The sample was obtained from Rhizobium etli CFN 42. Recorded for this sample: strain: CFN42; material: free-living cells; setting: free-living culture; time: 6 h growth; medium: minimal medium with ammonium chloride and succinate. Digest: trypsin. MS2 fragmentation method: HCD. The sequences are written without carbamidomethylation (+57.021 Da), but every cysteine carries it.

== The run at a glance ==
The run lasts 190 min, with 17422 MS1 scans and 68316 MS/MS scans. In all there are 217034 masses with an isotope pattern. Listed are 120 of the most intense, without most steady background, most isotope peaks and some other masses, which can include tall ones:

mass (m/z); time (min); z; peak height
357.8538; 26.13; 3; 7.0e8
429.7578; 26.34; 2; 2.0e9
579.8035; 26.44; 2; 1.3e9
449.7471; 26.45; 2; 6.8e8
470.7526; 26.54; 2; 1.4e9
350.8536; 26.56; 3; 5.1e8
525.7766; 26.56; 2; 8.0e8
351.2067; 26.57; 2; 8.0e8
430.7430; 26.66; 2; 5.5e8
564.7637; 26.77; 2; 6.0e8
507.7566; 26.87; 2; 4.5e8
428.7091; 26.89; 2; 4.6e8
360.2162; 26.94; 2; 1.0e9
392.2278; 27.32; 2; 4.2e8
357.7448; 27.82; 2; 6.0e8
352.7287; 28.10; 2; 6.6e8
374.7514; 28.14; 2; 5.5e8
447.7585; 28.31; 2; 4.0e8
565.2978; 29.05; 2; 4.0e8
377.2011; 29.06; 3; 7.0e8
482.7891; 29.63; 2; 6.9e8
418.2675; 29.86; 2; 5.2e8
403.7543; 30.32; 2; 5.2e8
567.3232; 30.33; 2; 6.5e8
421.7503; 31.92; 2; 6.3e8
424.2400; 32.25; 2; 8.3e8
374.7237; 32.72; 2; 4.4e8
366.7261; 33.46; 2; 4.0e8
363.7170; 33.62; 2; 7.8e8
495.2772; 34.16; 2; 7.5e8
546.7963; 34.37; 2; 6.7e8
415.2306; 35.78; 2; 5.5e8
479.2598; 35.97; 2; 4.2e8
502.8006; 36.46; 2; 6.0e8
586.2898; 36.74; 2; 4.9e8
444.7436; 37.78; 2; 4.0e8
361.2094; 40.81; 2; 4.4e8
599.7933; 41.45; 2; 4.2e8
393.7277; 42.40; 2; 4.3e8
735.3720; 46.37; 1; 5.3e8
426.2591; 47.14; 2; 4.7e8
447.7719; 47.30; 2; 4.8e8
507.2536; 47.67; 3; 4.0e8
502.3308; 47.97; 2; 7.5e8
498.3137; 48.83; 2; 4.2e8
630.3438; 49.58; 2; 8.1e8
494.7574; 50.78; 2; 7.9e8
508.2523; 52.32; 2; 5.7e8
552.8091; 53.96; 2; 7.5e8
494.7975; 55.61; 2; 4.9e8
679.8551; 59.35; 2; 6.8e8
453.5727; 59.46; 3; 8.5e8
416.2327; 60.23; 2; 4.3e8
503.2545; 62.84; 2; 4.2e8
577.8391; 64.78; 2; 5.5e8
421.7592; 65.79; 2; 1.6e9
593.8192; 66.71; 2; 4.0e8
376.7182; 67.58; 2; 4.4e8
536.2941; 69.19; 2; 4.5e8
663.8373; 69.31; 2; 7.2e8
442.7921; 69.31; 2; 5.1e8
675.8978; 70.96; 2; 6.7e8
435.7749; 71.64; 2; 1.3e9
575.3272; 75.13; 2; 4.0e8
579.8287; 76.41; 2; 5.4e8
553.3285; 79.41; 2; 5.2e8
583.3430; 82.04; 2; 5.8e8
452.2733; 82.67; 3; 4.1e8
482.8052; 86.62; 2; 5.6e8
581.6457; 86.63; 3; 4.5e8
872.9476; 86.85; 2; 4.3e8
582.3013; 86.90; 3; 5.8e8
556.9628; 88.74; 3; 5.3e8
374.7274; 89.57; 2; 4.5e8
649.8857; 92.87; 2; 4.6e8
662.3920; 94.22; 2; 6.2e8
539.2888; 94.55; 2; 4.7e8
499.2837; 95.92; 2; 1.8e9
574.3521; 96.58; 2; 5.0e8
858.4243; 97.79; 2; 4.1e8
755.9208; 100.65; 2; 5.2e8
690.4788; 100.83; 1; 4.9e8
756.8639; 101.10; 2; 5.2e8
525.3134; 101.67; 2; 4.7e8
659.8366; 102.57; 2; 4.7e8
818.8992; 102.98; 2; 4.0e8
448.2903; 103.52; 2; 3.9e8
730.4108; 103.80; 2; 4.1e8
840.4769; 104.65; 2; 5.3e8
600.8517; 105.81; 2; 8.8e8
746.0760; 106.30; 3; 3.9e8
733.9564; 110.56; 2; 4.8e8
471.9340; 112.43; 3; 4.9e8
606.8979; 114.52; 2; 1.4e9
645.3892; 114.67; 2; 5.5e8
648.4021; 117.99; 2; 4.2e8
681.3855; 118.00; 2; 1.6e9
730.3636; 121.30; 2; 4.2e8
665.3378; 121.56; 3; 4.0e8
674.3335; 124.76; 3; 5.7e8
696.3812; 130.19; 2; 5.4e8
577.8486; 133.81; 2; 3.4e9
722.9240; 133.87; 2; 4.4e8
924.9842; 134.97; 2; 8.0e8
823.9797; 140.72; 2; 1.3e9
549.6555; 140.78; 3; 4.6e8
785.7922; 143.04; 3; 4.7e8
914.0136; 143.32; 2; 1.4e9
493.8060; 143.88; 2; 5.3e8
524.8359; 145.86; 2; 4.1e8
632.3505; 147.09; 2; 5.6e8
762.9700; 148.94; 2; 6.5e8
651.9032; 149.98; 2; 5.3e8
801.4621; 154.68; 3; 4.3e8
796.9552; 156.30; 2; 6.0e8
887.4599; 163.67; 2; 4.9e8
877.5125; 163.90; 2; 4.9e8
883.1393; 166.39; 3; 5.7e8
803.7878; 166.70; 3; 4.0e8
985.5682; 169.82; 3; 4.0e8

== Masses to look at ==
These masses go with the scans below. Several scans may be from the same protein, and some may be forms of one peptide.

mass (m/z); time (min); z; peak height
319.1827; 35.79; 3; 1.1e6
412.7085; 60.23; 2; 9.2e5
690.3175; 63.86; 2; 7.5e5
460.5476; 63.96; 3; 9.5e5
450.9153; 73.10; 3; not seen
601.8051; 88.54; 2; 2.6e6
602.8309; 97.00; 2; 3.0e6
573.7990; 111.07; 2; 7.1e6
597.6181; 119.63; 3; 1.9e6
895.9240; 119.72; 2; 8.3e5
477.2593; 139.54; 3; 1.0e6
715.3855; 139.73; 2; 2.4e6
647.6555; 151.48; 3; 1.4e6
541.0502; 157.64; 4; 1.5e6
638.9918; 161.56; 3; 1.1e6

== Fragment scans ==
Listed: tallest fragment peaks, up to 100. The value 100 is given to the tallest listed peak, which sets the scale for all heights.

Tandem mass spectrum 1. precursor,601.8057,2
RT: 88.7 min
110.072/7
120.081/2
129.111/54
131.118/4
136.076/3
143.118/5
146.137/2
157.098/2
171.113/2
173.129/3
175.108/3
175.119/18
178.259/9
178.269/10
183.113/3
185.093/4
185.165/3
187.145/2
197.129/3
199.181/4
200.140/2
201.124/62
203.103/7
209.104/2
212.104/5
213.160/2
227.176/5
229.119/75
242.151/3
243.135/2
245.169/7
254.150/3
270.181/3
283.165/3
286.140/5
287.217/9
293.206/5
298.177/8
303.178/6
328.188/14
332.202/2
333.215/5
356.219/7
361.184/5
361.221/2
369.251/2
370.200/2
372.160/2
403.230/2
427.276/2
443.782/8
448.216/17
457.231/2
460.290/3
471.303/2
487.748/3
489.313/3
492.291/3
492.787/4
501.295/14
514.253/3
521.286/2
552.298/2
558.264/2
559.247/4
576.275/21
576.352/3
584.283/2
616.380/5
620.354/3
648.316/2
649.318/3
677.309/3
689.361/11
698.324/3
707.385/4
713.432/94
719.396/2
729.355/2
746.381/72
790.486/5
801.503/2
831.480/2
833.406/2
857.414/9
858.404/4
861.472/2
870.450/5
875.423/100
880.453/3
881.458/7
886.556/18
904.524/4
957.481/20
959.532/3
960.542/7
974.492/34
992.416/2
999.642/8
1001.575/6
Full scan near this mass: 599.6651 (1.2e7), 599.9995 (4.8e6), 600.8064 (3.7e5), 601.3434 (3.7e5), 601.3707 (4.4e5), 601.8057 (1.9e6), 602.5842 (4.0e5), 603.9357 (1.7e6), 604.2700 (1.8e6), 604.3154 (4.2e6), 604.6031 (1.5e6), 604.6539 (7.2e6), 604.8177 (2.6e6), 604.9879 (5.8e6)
ID: DLVEGLQSGER
Estimated confidence: 99%
Source protein: UvrABC system protein B (uvrB, Q2K749)
Marked peaks:
mz,ion
175.119,y1
361.184,y3
448.216,y4
576.275,y5
689.361,y6
746.381,y7
875.423,y8
974.492,y9
487.748,y9^2
229.119,b2
328.188,b3
457.231,b4
514.253,b5
558.264,y5-H2O
559.247,y5-NH3
729.355,y7-NH3
857.414,y8-H2O
858.404,y8-NH3
201.124,a2
143.118,int. GL-CO
171.113,int. GL
185.165,int. LV-CO
213.160,int. LV
242.151,int. LQ
286.140,int. VEG

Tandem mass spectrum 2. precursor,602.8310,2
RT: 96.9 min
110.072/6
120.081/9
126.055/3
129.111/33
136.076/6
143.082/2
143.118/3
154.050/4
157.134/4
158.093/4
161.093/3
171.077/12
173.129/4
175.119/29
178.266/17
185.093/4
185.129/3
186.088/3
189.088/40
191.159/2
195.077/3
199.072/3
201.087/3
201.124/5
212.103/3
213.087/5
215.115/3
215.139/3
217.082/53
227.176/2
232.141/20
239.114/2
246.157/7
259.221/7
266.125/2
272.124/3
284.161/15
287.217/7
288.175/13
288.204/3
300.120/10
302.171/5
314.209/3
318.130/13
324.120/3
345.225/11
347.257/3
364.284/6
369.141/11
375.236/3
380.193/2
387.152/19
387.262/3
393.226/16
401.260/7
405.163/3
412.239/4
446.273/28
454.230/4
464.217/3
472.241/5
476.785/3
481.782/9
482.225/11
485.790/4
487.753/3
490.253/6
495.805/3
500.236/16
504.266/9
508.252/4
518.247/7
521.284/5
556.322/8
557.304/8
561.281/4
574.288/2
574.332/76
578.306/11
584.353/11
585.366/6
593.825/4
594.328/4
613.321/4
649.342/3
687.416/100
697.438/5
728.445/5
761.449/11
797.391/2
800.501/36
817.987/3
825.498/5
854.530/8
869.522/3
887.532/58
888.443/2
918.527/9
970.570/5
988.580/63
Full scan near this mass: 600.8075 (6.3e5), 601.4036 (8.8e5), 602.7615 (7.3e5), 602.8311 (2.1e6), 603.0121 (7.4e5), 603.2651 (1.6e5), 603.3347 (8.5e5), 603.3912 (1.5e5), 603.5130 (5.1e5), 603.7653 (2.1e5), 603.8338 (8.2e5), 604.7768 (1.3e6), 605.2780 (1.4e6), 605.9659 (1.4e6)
ID: SETSLIQTIGR
Estimated confidence: 99%
Source protein: UvrABC system protein B (uvrB, Q2K749)
Marked peaks:
mz,ion
175.119,y1
232.141,y2
345.225,y3
446.273,y4
574.332,y5
687.416,y6
800.501,y7
887.532,y8
988.580,y9
217.082,b2
318.130,b3
405.163,b4
518.247,b5
158.093,y1-NH3
215.115,y2-NH3
556.322,y5-H2O
557.304,y5-NH3
869.522,y8-H2O
970.570,y9-H2O
485.790,y9-H2O^2
199.072,b2-H2O
300.120,b3-H2O
387.152,b4-H2O
500.236,b5-H2O
613.321,b6-H2O
189.088,a2
490.253,a5
593.825,parent-H2O^2
173.129,int. SL-CO
201.124,int. SL
215.139,int. TI
227.176,int. LI
284.161,int. TSL-H2O
302.171,int. TSL
314.209,int. SLI
594.328,parent-H2O^2+i

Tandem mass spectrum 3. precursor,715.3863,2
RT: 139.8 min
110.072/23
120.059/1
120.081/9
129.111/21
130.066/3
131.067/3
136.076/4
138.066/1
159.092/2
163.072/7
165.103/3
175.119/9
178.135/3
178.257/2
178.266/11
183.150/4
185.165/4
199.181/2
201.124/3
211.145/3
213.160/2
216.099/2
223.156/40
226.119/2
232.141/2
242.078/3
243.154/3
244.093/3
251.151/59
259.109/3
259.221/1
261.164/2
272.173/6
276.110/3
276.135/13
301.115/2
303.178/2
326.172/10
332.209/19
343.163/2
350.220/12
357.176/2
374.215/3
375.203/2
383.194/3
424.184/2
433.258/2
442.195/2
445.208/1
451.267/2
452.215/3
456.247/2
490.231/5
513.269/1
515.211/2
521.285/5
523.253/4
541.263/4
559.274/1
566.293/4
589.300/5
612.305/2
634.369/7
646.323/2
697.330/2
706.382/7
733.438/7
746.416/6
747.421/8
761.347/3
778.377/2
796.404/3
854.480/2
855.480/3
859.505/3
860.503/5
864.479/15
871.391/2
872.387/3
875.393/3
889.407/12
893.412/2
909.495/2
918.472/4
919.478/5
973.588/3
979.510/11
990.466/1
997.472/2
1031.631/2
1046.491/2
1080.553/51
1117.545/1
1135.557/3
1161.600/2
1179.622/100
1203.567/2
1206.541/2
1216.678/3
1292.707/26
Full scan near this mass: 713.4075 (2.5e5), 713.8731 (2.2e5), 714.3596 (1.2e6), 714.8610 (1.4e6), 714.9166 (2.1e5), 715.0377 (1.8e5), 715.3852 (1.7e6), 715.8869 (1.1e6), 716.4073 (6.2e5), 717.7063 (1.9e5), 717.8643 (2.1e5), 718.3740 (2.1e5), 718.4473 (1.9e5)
ID: HLVTDMVLFAAGR
Estimated confidence: 99%
Source protein: Soluble pyridine nucleotide transhydrogenase (RHE_CH01846, Q2K948)
Marked peaks:
mz,ion
175.119,y1
232.141,y2
303.178,y3
374.215,y4
521.285,y5
634.369,y6
733.438,y7
864.479,y8
979.510,y9
1080.553,y10
1179.622,y11
1292.707,y12
251.151,b2
350.220,b3
451.267,b4
566.293,b5
697.330,b6
796.404,b7
909.495,b8
332.209,b3-H2O
433.258,b4-H2O
223.156,a2
706.382,parent-H2O^2
185.165,int. LV-CO
201.124,int. VT
213.160,int. LV
110.072,H immonium
120.081,F immonium

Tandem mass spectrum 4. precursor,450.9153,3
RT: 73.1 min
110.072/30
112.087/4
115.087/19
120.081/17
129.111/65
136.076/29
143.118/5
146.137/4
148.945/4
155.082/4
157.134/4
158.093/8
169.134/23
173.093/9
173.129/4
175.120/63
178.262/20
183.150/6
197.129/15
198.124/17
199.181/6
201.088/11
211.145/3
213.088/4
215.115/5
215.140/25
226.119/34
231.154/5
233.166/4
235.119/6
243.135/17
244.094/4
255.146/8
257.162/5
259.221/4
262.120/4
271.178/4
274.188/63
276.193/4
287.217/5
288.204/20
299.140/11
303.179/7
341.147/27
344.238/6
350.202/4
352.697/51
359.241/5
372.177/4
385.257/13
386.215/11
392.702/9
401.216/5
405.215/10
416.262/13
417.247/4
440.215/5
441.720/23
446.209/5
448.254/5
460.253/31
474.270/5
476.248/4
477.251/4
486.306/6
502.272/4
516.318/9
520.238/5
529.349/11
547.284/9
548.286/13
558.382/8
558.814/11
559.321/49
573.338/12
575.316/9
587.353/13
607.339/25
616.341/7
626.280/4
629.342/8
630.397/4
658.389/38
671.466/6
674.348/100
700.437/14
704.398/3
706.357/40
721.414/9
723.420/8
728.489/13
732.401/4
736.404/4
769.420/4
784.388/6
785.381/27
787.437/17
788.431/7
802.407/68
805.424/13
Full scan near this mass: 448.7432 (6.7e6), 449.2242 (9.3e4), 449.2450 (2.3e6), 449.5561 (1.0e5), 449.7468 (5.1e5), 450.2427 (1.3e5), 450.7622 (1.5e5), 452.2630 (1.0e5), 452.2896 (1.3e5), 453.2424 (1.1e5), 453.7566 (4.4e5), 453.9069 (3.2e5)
ID: HPLLADFRPER
Estimated confidence: 65%
Alternatives: anything else, probability 35%
Source protein: Probable D-amino acid oxidase protein (RHE_PF00253, Q2JZ43), if the peptide is right
Marked peaks:
mz,ion
175.120,y1
401.216,y3
352.697,y5^2
502.272,y8^2
558.814,y9^2
607.339,y10^2
235.119,b2
158.093,y1-NH3
629.342,b6-H2O
110.072,H immonium
112.087,R-NH3 immonium
120.081,F immonium

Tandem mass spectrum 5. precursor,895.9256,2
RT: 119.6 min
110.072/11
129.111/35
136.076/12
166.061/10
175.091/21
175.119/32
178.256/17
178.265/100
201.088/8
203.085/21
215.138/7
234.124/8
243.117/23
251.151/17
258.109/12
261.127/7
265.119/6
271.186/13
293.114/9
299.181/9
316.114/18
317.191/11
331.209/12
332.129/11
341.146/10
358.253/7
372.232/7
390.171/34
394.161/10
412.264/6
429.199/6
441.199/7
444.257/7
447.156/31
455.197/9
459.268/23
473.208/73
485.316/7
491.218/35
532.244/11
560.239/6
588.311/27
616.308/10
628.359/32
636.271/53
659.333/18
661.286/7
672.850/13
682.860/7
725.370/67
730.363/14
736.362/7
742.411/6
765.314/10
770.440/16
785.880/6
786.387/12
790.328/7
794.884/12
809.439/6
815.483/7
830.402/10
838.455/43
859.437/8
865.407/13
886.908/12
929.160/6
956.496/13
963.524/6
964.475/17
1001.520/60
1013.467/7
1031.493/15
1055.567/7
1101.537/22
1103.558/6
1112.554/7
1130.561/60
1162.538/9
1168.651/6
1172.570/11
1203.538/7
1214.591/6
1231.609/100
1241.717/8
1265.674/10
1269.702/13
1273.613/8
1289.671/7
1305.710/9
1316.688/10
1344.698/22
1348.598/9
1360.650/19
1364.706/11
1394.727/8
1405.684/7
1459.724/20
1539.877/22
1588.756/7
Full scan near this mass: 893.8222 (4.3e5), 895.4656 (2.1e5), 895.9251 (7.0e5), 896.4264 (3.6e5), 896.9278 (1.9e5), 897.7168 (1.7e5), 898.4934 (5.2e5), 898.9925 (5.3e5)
ID: MAEDLTEYLHEQGVR
Estimated confidence: 99%
Source protein: UvrABC system protein B (uvrB, Q2K749)
Marked peaks:
mz,ion
175.119,y1
331.209,y3
459.268,y4
588.311,y5
725.370,y6
838.455,y7
1001.520,y8
1130.561,y9
1231.609,y10
616.308,y10^2
1344.698,y11
672.850,y11^2
1459.724,y12
730.363,y12^2
1588.756,y13
794.884,y13^2
830.402,y14^2
203.085,b2
332.129,b3
447.156,b4
560.239,b5
661.286,b6
790.328,b7
1203.538,b10
1112.554,y9-H2O
1214.591,y10-NH3
785.880,y13-H2O^2
175.091,a2
532.244,a5
201.088,int. AE
215.138,int. LT
251.151,int. LH
258.109,int. EQ
265.119,int. EY-CO
293.114,int. EY
316.114,int. AED
394.161,int. TEY
429.199,int. AEDL
110.072,H immonium
136.076,Y immonium
786.387,y13-H2O^2+i

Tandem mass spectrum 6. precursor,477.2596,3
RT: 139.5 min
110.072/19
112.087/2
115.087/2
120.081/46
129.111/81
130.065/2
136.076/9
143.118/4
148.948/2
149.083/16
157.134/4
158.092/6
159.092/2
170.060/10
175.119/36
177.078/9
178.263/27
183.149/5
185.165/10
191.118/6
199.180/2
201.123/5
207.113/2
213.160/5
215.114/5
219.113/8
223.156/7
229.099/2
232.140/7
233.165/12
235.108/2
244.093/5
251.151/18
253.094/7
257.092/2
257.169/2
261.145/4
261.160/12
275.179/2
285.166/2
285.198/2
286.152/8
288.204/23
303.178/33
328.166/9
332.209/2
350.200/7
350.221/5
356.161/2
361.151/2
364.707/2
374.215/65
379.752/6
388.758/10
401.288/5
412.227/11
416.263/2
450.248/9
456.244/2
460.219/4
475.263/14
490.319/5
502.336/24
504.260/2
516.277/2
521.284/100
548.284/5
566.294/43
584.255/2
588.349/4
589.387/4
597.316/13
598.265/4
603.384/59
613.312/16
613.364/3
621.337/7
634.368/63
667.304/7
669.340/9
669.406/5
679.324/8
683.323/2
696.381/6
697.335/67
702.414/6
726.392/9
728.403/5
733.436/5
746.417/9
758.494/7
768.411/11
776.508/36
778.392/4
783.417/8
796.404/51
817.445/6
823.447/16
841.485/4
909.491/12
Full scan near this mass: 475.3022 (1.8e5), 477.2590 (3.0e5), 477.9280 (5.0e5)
Same neutral mass as scan 3, in a different charge state and at about the same time. The peaks in common include that scan's b8, y1, y2, y3, y4, y5, y6 and y7.
ID: HLVTDMVLFAAGR
Estimated confidence: 99%
Source protein: Soluble pyridine nucleotide transhydrogenase (RHE_CH01846, Q2K948)
Marked peaks:
mz,ion
175.119,y1
232.140,y2
303.178,y3
374.215,y4
521.284,y5
261.145,y5^2
634.368,y6
733.436,y7
251.151,b2
350.221,b3
566.294,b5
697.335,b6
796.404,b7
909.491,b8
158.092,y1-NH3
215.114,y2-NH3
285.166,y3-H2O
286.152,y3-NH3
504.260,y5-NH3
332.209,b3-H2O
548.284,b5-H2O
679.324,b6-H2O
778.392,b7-H2O
223.156,a2
669.340,a6
768.411,a7
185.165,int. LV-CO
191.118,int. FA-CO
201.123,int. VT
213.160,int. LV
219.113,int. FA
233.165,int. LF-CO
261.160,int. LF
110.072,H immonium
112.087,R-NH3 immonium
120.081,F immonium

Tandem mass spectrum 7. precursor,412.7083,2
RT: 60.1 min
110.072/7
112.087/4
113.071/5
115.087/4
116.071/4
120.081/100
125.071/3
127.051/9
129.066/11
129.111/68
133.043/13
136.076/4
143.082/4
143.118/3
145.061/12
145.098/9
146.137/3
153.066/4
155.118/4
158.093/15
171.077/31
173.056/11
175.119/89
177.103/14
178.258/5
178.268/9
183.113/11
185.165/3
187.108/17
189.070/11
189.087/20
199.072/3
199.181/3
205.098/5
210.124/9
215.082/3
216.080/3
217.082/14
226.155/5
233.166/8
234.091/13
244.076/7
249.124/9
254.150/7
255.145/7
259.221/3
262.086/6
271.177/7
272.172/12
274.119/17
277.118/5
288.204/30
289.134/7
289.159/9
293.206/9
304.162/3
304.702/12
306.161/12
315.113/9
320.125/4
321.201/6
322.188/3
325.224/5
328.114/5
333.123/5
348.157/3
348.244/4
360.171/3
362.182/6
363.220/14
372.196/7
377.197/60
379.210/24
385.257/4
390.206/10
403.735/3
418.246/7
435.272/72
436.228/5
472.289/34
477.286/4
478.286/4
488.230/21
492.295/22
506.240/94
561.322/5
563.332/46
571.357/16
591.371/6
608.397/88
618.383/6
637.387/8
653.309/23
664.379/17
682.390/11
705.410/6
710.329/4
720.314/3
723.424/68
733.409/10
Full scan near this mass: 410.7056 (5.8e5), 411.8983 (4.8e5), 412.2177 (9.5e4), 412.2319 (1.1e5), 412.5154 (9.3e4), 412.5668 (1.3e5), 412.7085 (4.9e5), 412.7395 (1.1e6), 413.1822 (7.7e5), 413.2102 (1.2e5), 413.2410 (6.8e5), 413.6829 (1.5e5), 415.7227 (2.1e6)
ID: CTALGFR
Estimated confidence: 99%
Source protein: Phosphinothricin N-acetyltransferase (Antibiotic resistance) protein (RHE_CH03941, Q2K3A0)
Marked peaks:
mz,ion
175.119,y1
322.188,y2
379.210,y3
492.295,y4
563.332,y5
664.379,y6
262.086,b2
333.123,b3
158.093,y1-NH3
362.182,y3-NH3
244.076,b2-H2O
315.113,b3-H2O
133.043,a1
234.091,a2
112.087,R-NH3 immonium
120.081,F immonium
Probably mixed in: DGFEAMR [z=2] - b2 173.056, y2 306.161, b3 320.125, y3 377.197, y4 506.240, y5 653.309, y6 710.329

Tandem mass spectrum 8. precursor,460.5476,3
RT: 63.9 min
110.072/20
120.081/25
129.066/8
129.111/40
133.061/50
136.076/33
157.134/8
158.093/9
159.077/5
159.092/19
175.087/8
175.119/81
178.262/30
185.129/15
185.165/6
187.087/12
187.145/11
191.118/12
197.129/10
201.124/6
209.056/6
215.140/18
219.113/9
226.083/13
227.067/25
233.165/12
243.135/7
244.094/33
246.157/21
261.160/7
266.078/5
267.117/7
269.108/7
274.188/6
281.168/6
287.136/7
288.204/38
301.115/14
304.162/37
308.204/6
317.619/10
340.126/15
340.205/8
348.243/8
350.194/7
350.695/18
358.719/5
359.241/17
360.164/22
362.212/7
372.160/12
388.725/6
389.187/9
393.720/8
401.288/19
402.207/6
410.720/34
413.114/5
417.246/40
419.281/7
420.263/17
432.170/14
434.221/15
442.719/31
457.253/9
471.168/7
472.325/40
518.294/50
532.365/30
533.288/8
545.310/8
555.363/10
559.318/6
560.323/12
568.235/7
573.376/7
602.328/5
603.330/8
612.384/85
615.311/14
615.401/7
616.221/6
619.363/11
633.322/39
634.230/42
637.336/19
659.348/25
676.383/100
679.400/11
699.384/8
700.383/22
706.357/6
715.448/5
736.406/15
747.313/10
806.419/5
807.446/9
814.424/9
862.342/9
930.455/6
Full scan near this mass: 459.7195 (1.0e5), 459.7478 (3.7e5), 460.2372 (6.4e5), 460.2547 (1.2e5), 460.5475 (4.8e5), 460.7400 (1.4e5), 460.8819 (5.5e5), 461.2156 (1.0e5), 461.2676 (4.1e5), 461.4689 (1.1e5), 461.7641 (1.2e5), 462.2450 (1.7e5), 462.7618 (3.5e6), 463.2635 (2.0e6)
ID: YMHSDIDTLER
Estimated confidence: 99%
Source protein: UvrABC system protein B (uvrB, Q2K749)
Marked peaks:
mz,ion
175.119,y1
304.162,y2
417.246,y3
518.294,y4
633.322,y5
432.170,b3
634.230,b5
317.619,b5^2
747.313,b6
862.342,b7
158.093,y1-NH3
287.136,y2-NH3
615.311,y5-H2O
930.455,y8-H2O
616.221,b5-H2O
267.117,a2
340.126,int. HSD
471.168,int. MHSD
110.072,H immonium
136.076,Y immonium

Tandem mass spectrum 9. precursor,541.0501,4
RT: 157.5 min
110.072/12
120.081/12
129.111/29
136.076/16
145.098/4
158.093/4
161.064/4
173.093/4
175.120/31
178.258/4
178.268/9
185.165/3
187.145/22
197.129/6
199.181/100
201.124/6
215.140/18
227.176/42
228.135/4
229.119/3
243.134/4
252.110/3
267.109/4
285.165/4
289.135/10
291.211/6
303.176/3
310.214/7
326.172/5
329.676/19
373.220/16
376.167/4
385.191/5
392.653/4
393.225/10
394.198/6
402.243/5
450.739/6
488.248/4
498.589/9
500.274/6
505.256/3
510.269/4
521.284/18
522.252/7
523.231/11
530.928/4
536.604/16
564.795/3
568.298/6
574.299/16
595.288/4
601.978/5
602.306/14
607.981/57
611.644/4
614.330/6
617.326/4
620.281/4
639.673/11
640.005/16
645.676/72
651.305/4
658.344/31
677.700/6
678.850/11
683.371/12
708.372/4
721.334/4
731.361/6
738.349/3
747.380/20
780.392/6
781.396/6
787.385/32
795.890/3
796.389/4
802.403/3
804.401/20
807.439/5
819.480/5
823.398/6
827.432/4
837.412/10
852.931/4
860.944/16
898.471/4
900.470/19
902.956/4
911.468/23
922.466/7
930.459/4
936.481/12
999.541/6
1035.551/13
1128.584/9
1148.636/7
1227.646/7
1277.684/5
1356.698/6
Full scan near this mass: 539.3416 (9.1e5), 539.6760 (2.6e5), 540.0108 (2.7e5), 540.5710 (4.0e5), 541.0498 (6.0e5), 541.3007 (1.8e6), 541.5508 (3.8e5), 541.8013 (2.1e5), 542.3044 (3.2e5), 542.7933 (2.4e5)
ID: LLITLNHEVEVLEHQFAR
Estimated confidence: 99%
Source protein: Soluble pyridine nucleotide transhydrogenase (RHE_CH01846, Q2K948)
Marked peaks:
mz,ion
175.120,y1
393.225,y3
521.284,y4
658.344,y5
329.676,y5^2
787.385,y6
394.198,y6^2
900.470,y7
450.739,y7^2
999.541,y8
500.274,y8^2
1128.584,y9
564.795,y9^2
1227.646,y10
614.330,y10^2
1356.698,y11
678.850,y11^2
747.380,y12^2
498.589,y12^3
804.401,y13^2
536.604,y13^3
860.944,y14^2
574.299,y14^3
911.468,y15^2
607.981,y15^3
645.676,y16^3
683.371,y17^3
227.176,b2
158.093,y1-NH3
385.191,y6-H2O^2
795.890,y13-NH3^2
902.956,y15-NH3^2
199.181,a2
187.145,int. IT-CO
197.129,int. IT-H2O
201.124,int. EV-CO
215.140,int. IT
228.135,int. LN
229.119,int. EV
243.134,int. LE
252.110,int. NH
267.109,int. HE
110.072,H immonium
120.081,F immonium
796.389,y13-NH3^2+i

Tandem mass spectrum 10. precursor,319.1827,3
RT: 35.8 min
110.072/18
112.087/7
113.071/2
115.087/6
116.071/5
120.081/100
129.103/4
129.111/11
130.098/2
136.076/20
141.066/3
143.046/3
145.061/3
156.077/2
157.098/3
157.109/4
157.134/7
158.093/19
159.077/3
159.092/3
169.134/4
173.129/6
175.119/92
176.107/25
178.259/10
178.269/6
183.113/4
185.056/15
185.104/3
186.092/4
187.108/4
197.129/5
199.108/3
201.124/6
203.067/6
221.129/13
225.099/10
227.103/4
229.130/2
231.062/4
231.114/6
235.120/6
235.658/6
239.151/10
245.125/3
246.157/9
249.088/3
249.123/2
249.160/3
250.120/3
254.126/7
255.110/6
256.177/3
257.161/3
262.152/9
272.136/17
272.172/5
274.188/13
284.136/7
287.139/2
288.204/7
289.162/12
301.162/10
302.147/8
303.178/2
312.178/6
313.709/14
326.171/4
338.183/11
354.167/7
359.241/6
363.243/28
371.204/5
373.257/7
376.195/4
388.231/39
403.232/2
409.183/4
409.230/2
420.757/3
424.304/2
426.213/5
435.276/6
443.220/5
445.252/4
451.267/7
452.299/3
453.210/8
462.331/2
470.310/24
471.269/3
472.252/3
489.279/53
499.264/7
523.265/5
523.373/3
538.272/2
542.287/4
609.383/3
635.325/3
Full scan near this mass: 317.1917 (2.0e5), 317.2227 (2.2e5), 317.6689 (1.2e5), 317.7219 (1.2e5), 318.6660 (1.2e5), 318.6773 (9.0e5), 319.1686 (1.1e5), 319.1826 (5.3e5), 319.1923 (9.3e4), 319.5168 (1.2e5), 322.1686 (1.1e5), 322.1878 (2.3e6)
ID: DDVRPVVR
Estimated confidence: 99%
Source protein: UvrABC system protein B (uvrB, Q2K749)
Marked peaks:
mz,ion
175.119,y1
274.188,y2
373.257,y3
470.310,y4
235.658,y4^2
313.709,y5^2
363.243,y6^2
420.757,y7^2
231.062,b2
157.109,y1-H2O
158.093,y1-NH3
256.177,y2-H2O
257.161,y2-NH3
452.299,y4-H2O
609.383,y5-NH3
203.067,a2
371.204,int. DVR
112.087,R-NH3 immonium

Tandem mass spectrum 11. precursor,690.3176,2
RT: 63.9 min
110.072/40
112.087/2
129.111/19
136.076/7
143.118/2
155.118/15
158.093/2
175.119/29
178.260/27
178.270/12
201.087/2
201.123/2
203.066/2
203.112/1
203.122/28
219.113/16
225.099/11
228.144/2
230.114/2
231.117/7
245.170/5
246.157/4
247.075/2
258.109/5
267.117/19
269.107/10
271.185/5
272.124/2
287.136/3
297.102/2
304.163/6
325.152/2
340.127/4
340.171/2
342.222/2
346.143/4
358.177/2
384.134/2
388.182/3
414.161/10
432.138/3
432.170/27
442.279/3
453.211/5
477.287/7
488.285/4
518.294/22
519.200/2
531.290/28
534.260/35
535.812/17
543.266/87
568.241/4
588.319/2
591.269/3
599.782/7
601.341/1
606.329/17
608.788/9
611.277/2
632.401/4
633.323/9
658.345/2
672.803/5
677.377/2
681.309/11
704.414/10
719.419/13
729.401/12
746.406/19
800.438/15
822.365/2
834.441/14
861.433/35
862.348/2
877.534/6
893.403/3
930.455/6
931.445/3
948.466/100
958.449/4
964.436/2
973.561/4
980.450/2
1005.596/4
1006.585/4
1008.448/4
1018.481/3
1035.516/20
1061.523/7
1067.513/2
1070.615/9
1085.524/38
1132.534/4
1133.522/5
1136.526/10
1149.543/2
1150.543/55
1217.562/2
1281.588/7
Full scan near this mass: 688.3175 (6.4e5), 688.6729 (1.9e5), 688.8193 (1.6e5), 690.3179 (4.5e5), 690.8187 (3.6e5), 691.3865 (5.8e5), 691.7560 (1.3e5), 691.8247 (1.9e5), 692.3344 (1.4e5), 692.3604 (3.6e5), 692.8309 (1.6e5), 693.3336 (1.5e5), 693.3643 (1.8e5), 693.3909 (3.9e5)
The same neutral mass as scan 8, at another charge and at about the same time. Recurring here: scan 8's b3, b7, y1, y2, y4 and y5.
ID: YMHSDIDTLER
Estimated confidence: 99%
Source protein: UvrABC system protein B (uvrB, Q2K749)
Marked peaks:
mz,ion
175.119,y1
304.163,y2
518.294,y4
633.323,y5
746.406,y6
861.433,y7
948.466,y8
1085.524,y9
543.266,y9^2
608.788,y10^2
432.170,b3
519.200,b4
862.348,b7
158.093,y1-NH3
287.136,y2-NH3
930.455,y8-H2O
931.445,y8-NH3
1067.513,y9-H2O
534.260,y9-H2O^2
599.782,y10-H2O^2
414.161,b3-H2O
267.117,a2
681.309,parent-H2O^2
203.066,int. SD
225.099,int. HS
269.107,int. MH
340.127,int. HSD
453.211,int. HSDI
110.072,H immonium
112.087,R-NH3 immonium
136.076,Y immonium

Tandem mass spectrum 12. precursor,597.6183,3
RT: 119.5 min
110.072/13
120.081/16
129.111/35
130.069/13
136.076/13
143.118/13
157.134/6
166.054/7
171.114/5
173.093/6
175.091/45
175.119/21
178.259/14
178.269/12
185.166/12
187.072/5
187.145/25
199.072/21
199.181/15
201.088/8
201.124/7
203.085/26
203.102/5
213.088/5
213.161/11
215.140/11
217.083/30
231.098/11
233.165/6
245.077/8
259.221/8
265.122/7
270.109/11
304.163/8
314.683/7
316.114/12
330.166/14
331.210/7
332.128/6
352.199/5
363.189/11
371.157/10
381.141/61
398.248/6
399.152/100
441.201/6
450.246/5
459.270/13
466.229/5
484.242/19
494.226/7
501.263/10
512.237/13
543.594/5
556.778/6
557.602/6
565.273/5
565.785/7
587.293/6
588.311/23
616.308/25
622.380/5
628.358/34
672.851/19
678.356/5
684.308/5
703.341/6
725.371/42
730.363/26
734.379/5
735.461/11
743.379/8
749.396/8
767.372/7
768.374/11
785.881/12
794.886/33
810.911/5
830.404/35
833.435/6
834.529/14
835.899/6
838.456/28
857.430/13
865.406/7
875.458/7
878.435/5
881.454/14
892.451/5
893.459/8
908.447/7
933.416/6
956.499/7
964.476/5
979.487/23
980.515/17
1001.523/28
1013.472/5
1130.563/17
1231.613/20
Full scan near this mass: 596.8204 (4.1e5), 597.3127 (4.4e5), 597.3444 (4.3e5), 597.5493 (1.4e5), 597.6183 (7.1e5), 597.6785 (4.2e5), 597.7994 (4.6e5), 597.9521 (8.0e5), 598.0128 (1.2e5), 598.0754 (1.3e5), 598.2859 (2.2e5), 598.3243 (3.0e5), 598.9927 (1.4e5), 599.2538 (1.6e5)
The same neutral mass as scan 5, in a different charge state and at about the same time. Recurring here: scan 5's y8, y9, y10, y10^2, y11^2, y12^2, y13^2 and y14^2.
ID: MAEDLTEYLHEQGVR
Estimated confidence: 99%
Source protein: UvrABC system protein B (uvrB, Q2K749)
Marked peaks:
mz,ion
175.119,y1
331.210,y3
459.270,y4
588.311,y5
725.371,y6
363.189,y6^2
838.456,y7
1001.523,y8
501.263,y8^2
1130.563,y9
565.785,y9^2
1231.613,y10
616.308,y10^2
672.851,y11^2
730.363,y12^2
794.886,y13^2
830.404,y14^2
203.085,b2
332.128,b3
556.778,y9-H2O^2
785.881,y13-H2O^2
175.091,a2
316.114,int. AED
330.166,int. DLT
110.072,H immonium
136.076,Y immonium

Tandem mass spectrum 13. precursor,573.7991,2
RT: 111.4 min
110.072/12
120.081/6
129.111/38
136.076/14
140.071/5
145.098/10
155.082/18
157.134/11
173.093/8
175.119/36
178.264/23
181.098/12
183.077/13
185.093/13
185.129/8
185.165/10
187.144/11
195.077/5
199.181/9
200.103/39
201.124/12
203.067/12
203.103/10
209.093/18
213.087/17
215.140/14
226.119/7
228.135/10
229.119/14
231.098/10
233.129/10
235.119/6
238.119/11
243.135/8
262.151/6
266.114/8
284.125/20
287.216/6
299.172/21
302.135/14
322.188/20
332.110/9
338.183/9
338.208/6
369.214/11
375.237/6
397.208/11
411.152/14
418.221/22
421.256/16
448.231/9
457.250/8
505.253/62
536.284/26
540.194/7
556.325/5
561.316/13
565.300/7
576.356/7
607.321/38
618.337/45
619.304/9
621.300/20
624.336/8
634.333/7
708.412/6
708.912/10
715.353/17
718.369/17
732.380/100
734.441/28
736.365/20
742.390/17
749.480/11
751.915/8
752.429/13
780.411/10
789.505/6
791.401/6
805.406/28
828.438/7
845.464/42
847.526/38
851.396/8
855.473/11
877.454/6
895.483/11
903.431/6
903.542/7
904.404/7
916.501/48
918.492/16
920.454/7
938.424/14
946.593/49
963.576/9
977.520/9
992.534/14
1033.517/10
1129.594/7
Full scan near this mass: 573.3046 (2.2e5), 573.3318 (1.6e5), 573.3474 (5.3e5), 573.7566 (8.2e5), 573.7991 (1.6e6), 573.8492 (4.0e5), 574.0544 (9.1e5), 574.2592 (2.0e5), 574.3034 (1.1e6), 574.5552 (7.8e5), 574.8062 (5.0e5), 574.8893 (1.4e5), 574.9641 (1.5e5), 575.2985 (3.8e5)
ID: ETALNLSGWR
Estimated confidence: 99%
Source protein: Soluble pyridine nucleotide transhydrogenase (RHE_CH01846, Q2K948)
Marked peaks:
mz,ion
175.119,y1
418.221,y3
505.253,y4
618.337,y5
732.380,y6
845.464,y7
916.501,y8
231.098,b2
302.135,b3
715.353,y6-NH3
828.438,y7-NH3
213.087,b2-H2O
284.125,b3-H2O
397.208,b4-H2O
624.336,b6-H2O
203.103,a2
299.172,int. ALN

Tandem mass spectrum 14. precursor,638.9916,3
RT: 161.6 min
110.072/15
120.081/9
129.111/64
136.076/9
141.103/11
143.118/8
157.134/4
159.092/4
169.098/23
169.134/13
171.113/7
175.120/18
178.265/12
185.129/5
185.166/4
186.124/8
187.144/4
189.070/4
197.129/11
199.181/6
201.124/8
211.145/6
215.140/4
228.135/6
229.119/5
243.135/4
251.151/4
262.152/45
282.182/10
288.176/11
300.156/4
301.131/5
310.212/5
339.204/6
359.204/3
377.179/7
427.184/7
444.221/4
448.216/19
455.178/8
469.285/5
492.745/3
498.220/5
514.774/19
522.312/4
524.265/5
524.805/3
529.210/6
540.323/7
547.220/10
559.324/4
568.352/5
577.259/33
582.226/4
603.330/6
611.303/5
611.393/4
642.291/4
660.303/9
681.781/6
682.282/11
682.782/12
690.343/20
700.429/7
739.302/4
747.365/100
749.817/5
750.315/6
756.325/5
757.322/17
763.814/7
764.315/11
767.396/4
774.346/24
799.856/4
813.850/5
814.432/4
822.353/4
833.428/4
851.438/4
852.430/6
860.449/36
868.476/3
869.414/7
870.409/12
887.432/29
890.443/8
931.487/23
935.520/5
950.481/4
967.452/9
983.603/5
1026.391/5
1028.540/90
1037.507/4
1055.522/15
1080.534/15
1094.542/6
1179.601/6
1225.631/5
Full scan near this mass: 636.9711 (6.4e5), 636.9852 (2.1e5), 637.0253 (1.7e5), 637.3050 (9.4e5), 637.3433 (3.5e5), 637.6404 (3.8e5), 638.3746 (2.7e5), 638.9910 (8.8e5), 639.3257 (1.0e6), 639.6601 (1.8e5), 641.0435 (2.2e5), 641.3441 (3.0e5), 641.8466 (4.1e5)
ID: MGATDALNLPAIGLEADSR
Estimated confidence: 99%
Source protein: Soluble pyridine nucleotide transhydrogenase (RHE_CH01846, Q2K948)
Marked peaks:
mz,ion
175.120,y1
262.152,y2
377.179,y3
448.216,y4
577.259,y5
690.343,y6
747.365,y7
860.449,y8
931.487,y9
1028.540,y10
514.774,y10^2
189.070,b2
547.220,b6
660.303,b7
774.346,b8
887.432,b9
1055.522,b11
1225.631,b13
529.210,b6-H2O
642.291,b7-H2O
757.322,b8-NH3
869.414,b9-H2O
870.409,b9-NH3
967.452,b10-NH3
1037.507,b11-H2O
141.103,int. PA-CO
143.118,int. IG-CO
157.134,int. AL-CO
169.098,int. PA
171.113,int. IG
185.129,int. AL
211.145,int. LP
215.140,int. LE-CO
228.135,int. LN
243.135,int. LE
282.182,int. LPA
300.156,int. DAL
339.204,int. PAIG

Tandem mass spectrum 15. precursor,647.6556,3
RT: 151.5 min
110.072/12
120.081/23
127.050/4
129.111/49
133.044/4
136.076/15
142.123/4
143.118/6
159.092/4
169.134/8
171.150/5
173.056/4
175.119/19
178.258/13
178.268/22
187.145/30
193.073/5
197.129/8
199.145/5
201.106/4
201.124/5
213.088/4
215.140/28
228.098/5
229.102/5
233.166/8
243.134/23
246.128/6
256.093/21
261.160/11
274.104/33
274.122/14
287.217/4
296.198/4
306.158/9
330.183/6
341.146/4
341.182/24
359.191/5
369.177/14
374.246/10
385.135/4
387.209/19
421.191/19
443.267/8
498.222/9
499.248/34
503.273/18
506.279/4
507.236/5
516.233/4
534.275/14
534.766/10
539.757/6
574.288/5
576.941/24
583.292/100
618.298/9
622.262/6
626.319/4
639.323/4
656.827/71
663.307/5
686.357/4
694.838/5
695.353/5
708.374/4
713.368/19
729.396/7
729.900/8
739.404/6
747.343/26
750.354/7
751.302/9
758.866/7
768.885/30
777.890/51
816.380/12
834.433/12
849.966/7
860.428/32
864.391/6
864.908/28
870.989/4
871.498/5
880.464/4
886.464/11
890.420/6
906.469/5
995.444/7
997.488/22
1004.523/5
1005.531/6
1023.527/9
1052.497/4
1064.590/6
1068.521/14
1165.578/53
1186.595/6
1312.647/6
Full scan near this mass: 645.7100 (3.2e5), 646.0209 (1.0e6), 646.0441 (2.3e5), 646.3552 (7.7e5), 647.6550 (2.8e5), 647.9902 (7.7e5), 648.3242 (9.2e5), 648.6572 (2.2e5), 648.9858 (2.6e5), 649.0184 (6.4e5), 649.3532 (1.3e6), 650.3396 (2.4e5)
ID: GDTIEIFPAHLEDAAWR
Estimated confidence: 60%
Alternatives: GDTIELFPAHLEDAAWR, probability 35%
Source protein: UvrABC system protein B (uvrB, Q2K749)
Marked peaks (top candidate):
mz,ion
175.119,y1
503.273,y4
618.298,y5
747.343,y6
860.428,y7
997.488,y8
499.248,y8^2
1068.521,y9
534.766,y9^2
1165.578,y10
583.292,y10^2
1312.647,y11
656.827,y11^2
713.368,y12^2
777.890,y13^2
834.433,y14^2
173.056,b2
274.104,b3
516.233,b5
574.288,y10-H2O^2
768.885,y13-H2O^2
256.093,b3-H2O
369.177,b4-H2O
498.222,b5-H2O
187.145,int. TI-CO
197.129,int. TI-H2O
215.140,int. TI
233.166,int. IF-CO
243.134,int. IE
261.160,int. IF
306.158,int. PAH
663.307,int. PAHLED
110.072,H immonium
120.081,F immonium
159.092,W immonium

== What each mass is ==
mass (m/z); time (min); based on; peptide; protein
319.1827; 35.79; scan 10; DDVRPVVR; uvrB
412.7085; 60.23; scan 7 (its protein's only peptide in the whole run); CTALGFR; Phosphinothricin N-acetyltransferase (Antibiotic resistance) protein (Q2K3A0) (rests on one peptide)
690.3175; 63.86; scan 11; YMHSDIDTLER; uvrB
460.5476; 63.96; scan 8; YMHSDIDTLER; uvrB
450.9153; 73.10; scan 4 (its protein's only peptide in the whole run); HPLLADFRPER (uncertain); Probable D-amino acid oxidase protein (Q2JZ43), if the peptide is right (rests on one peptide)
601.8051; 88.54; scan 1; DLVEGLQSGER; uvrB
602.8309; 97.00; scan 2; SETSLIQTIGR; uvrB
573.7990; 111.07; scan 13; ETALNLSGWR; Soluble pyridine nucleotide transhydrogenase (Q2K948)
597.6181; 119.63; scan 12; MAEDLTEYLHEQGVR; uvrB
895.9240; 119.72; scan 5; MAEDLTEYLHEQGVR; uvrB
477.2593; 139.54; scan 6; HLVTDMVLFAAGR; Soluble pyridine nucleotide transhydrogenase (Q2K948)
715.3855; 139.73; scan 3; HLVTDMVLFAAGR; Soluble pyridine nucleotide transhydrogenase (Q2K948)
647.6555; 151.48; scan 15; GDTIEIFPAHLEDAAWR (I or L uncertain); uvrB
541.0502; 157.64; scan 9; LLITLNHEVEVLEHQFAR; Soluble pyridine nucleotide transhydrogenase (Q2K948)
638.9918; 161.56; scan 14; MGATDALNLPAIGLEADSR; Soluble pyridine nucleotide transhydrogenase (Q2K948)

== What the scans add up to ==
- Scans 1, 2, 5, 8, 10, 11, 12 and 15: 6 peptides of UvrABC system protein B (uvrB, Q2K749). These scans cover residues 152-162, 326-342, 587-601, 604-614, 660-670 and 925-932 of its 961 residues.
- Scans 3, 6, 9, 13 and 14: 4 peptides of Soluble pyridine nucleotide transhydrogenase (RHE_CH01846, Q2K948). These scans cover residues 65-74, 98-115 and 268-299 of its 478 residues.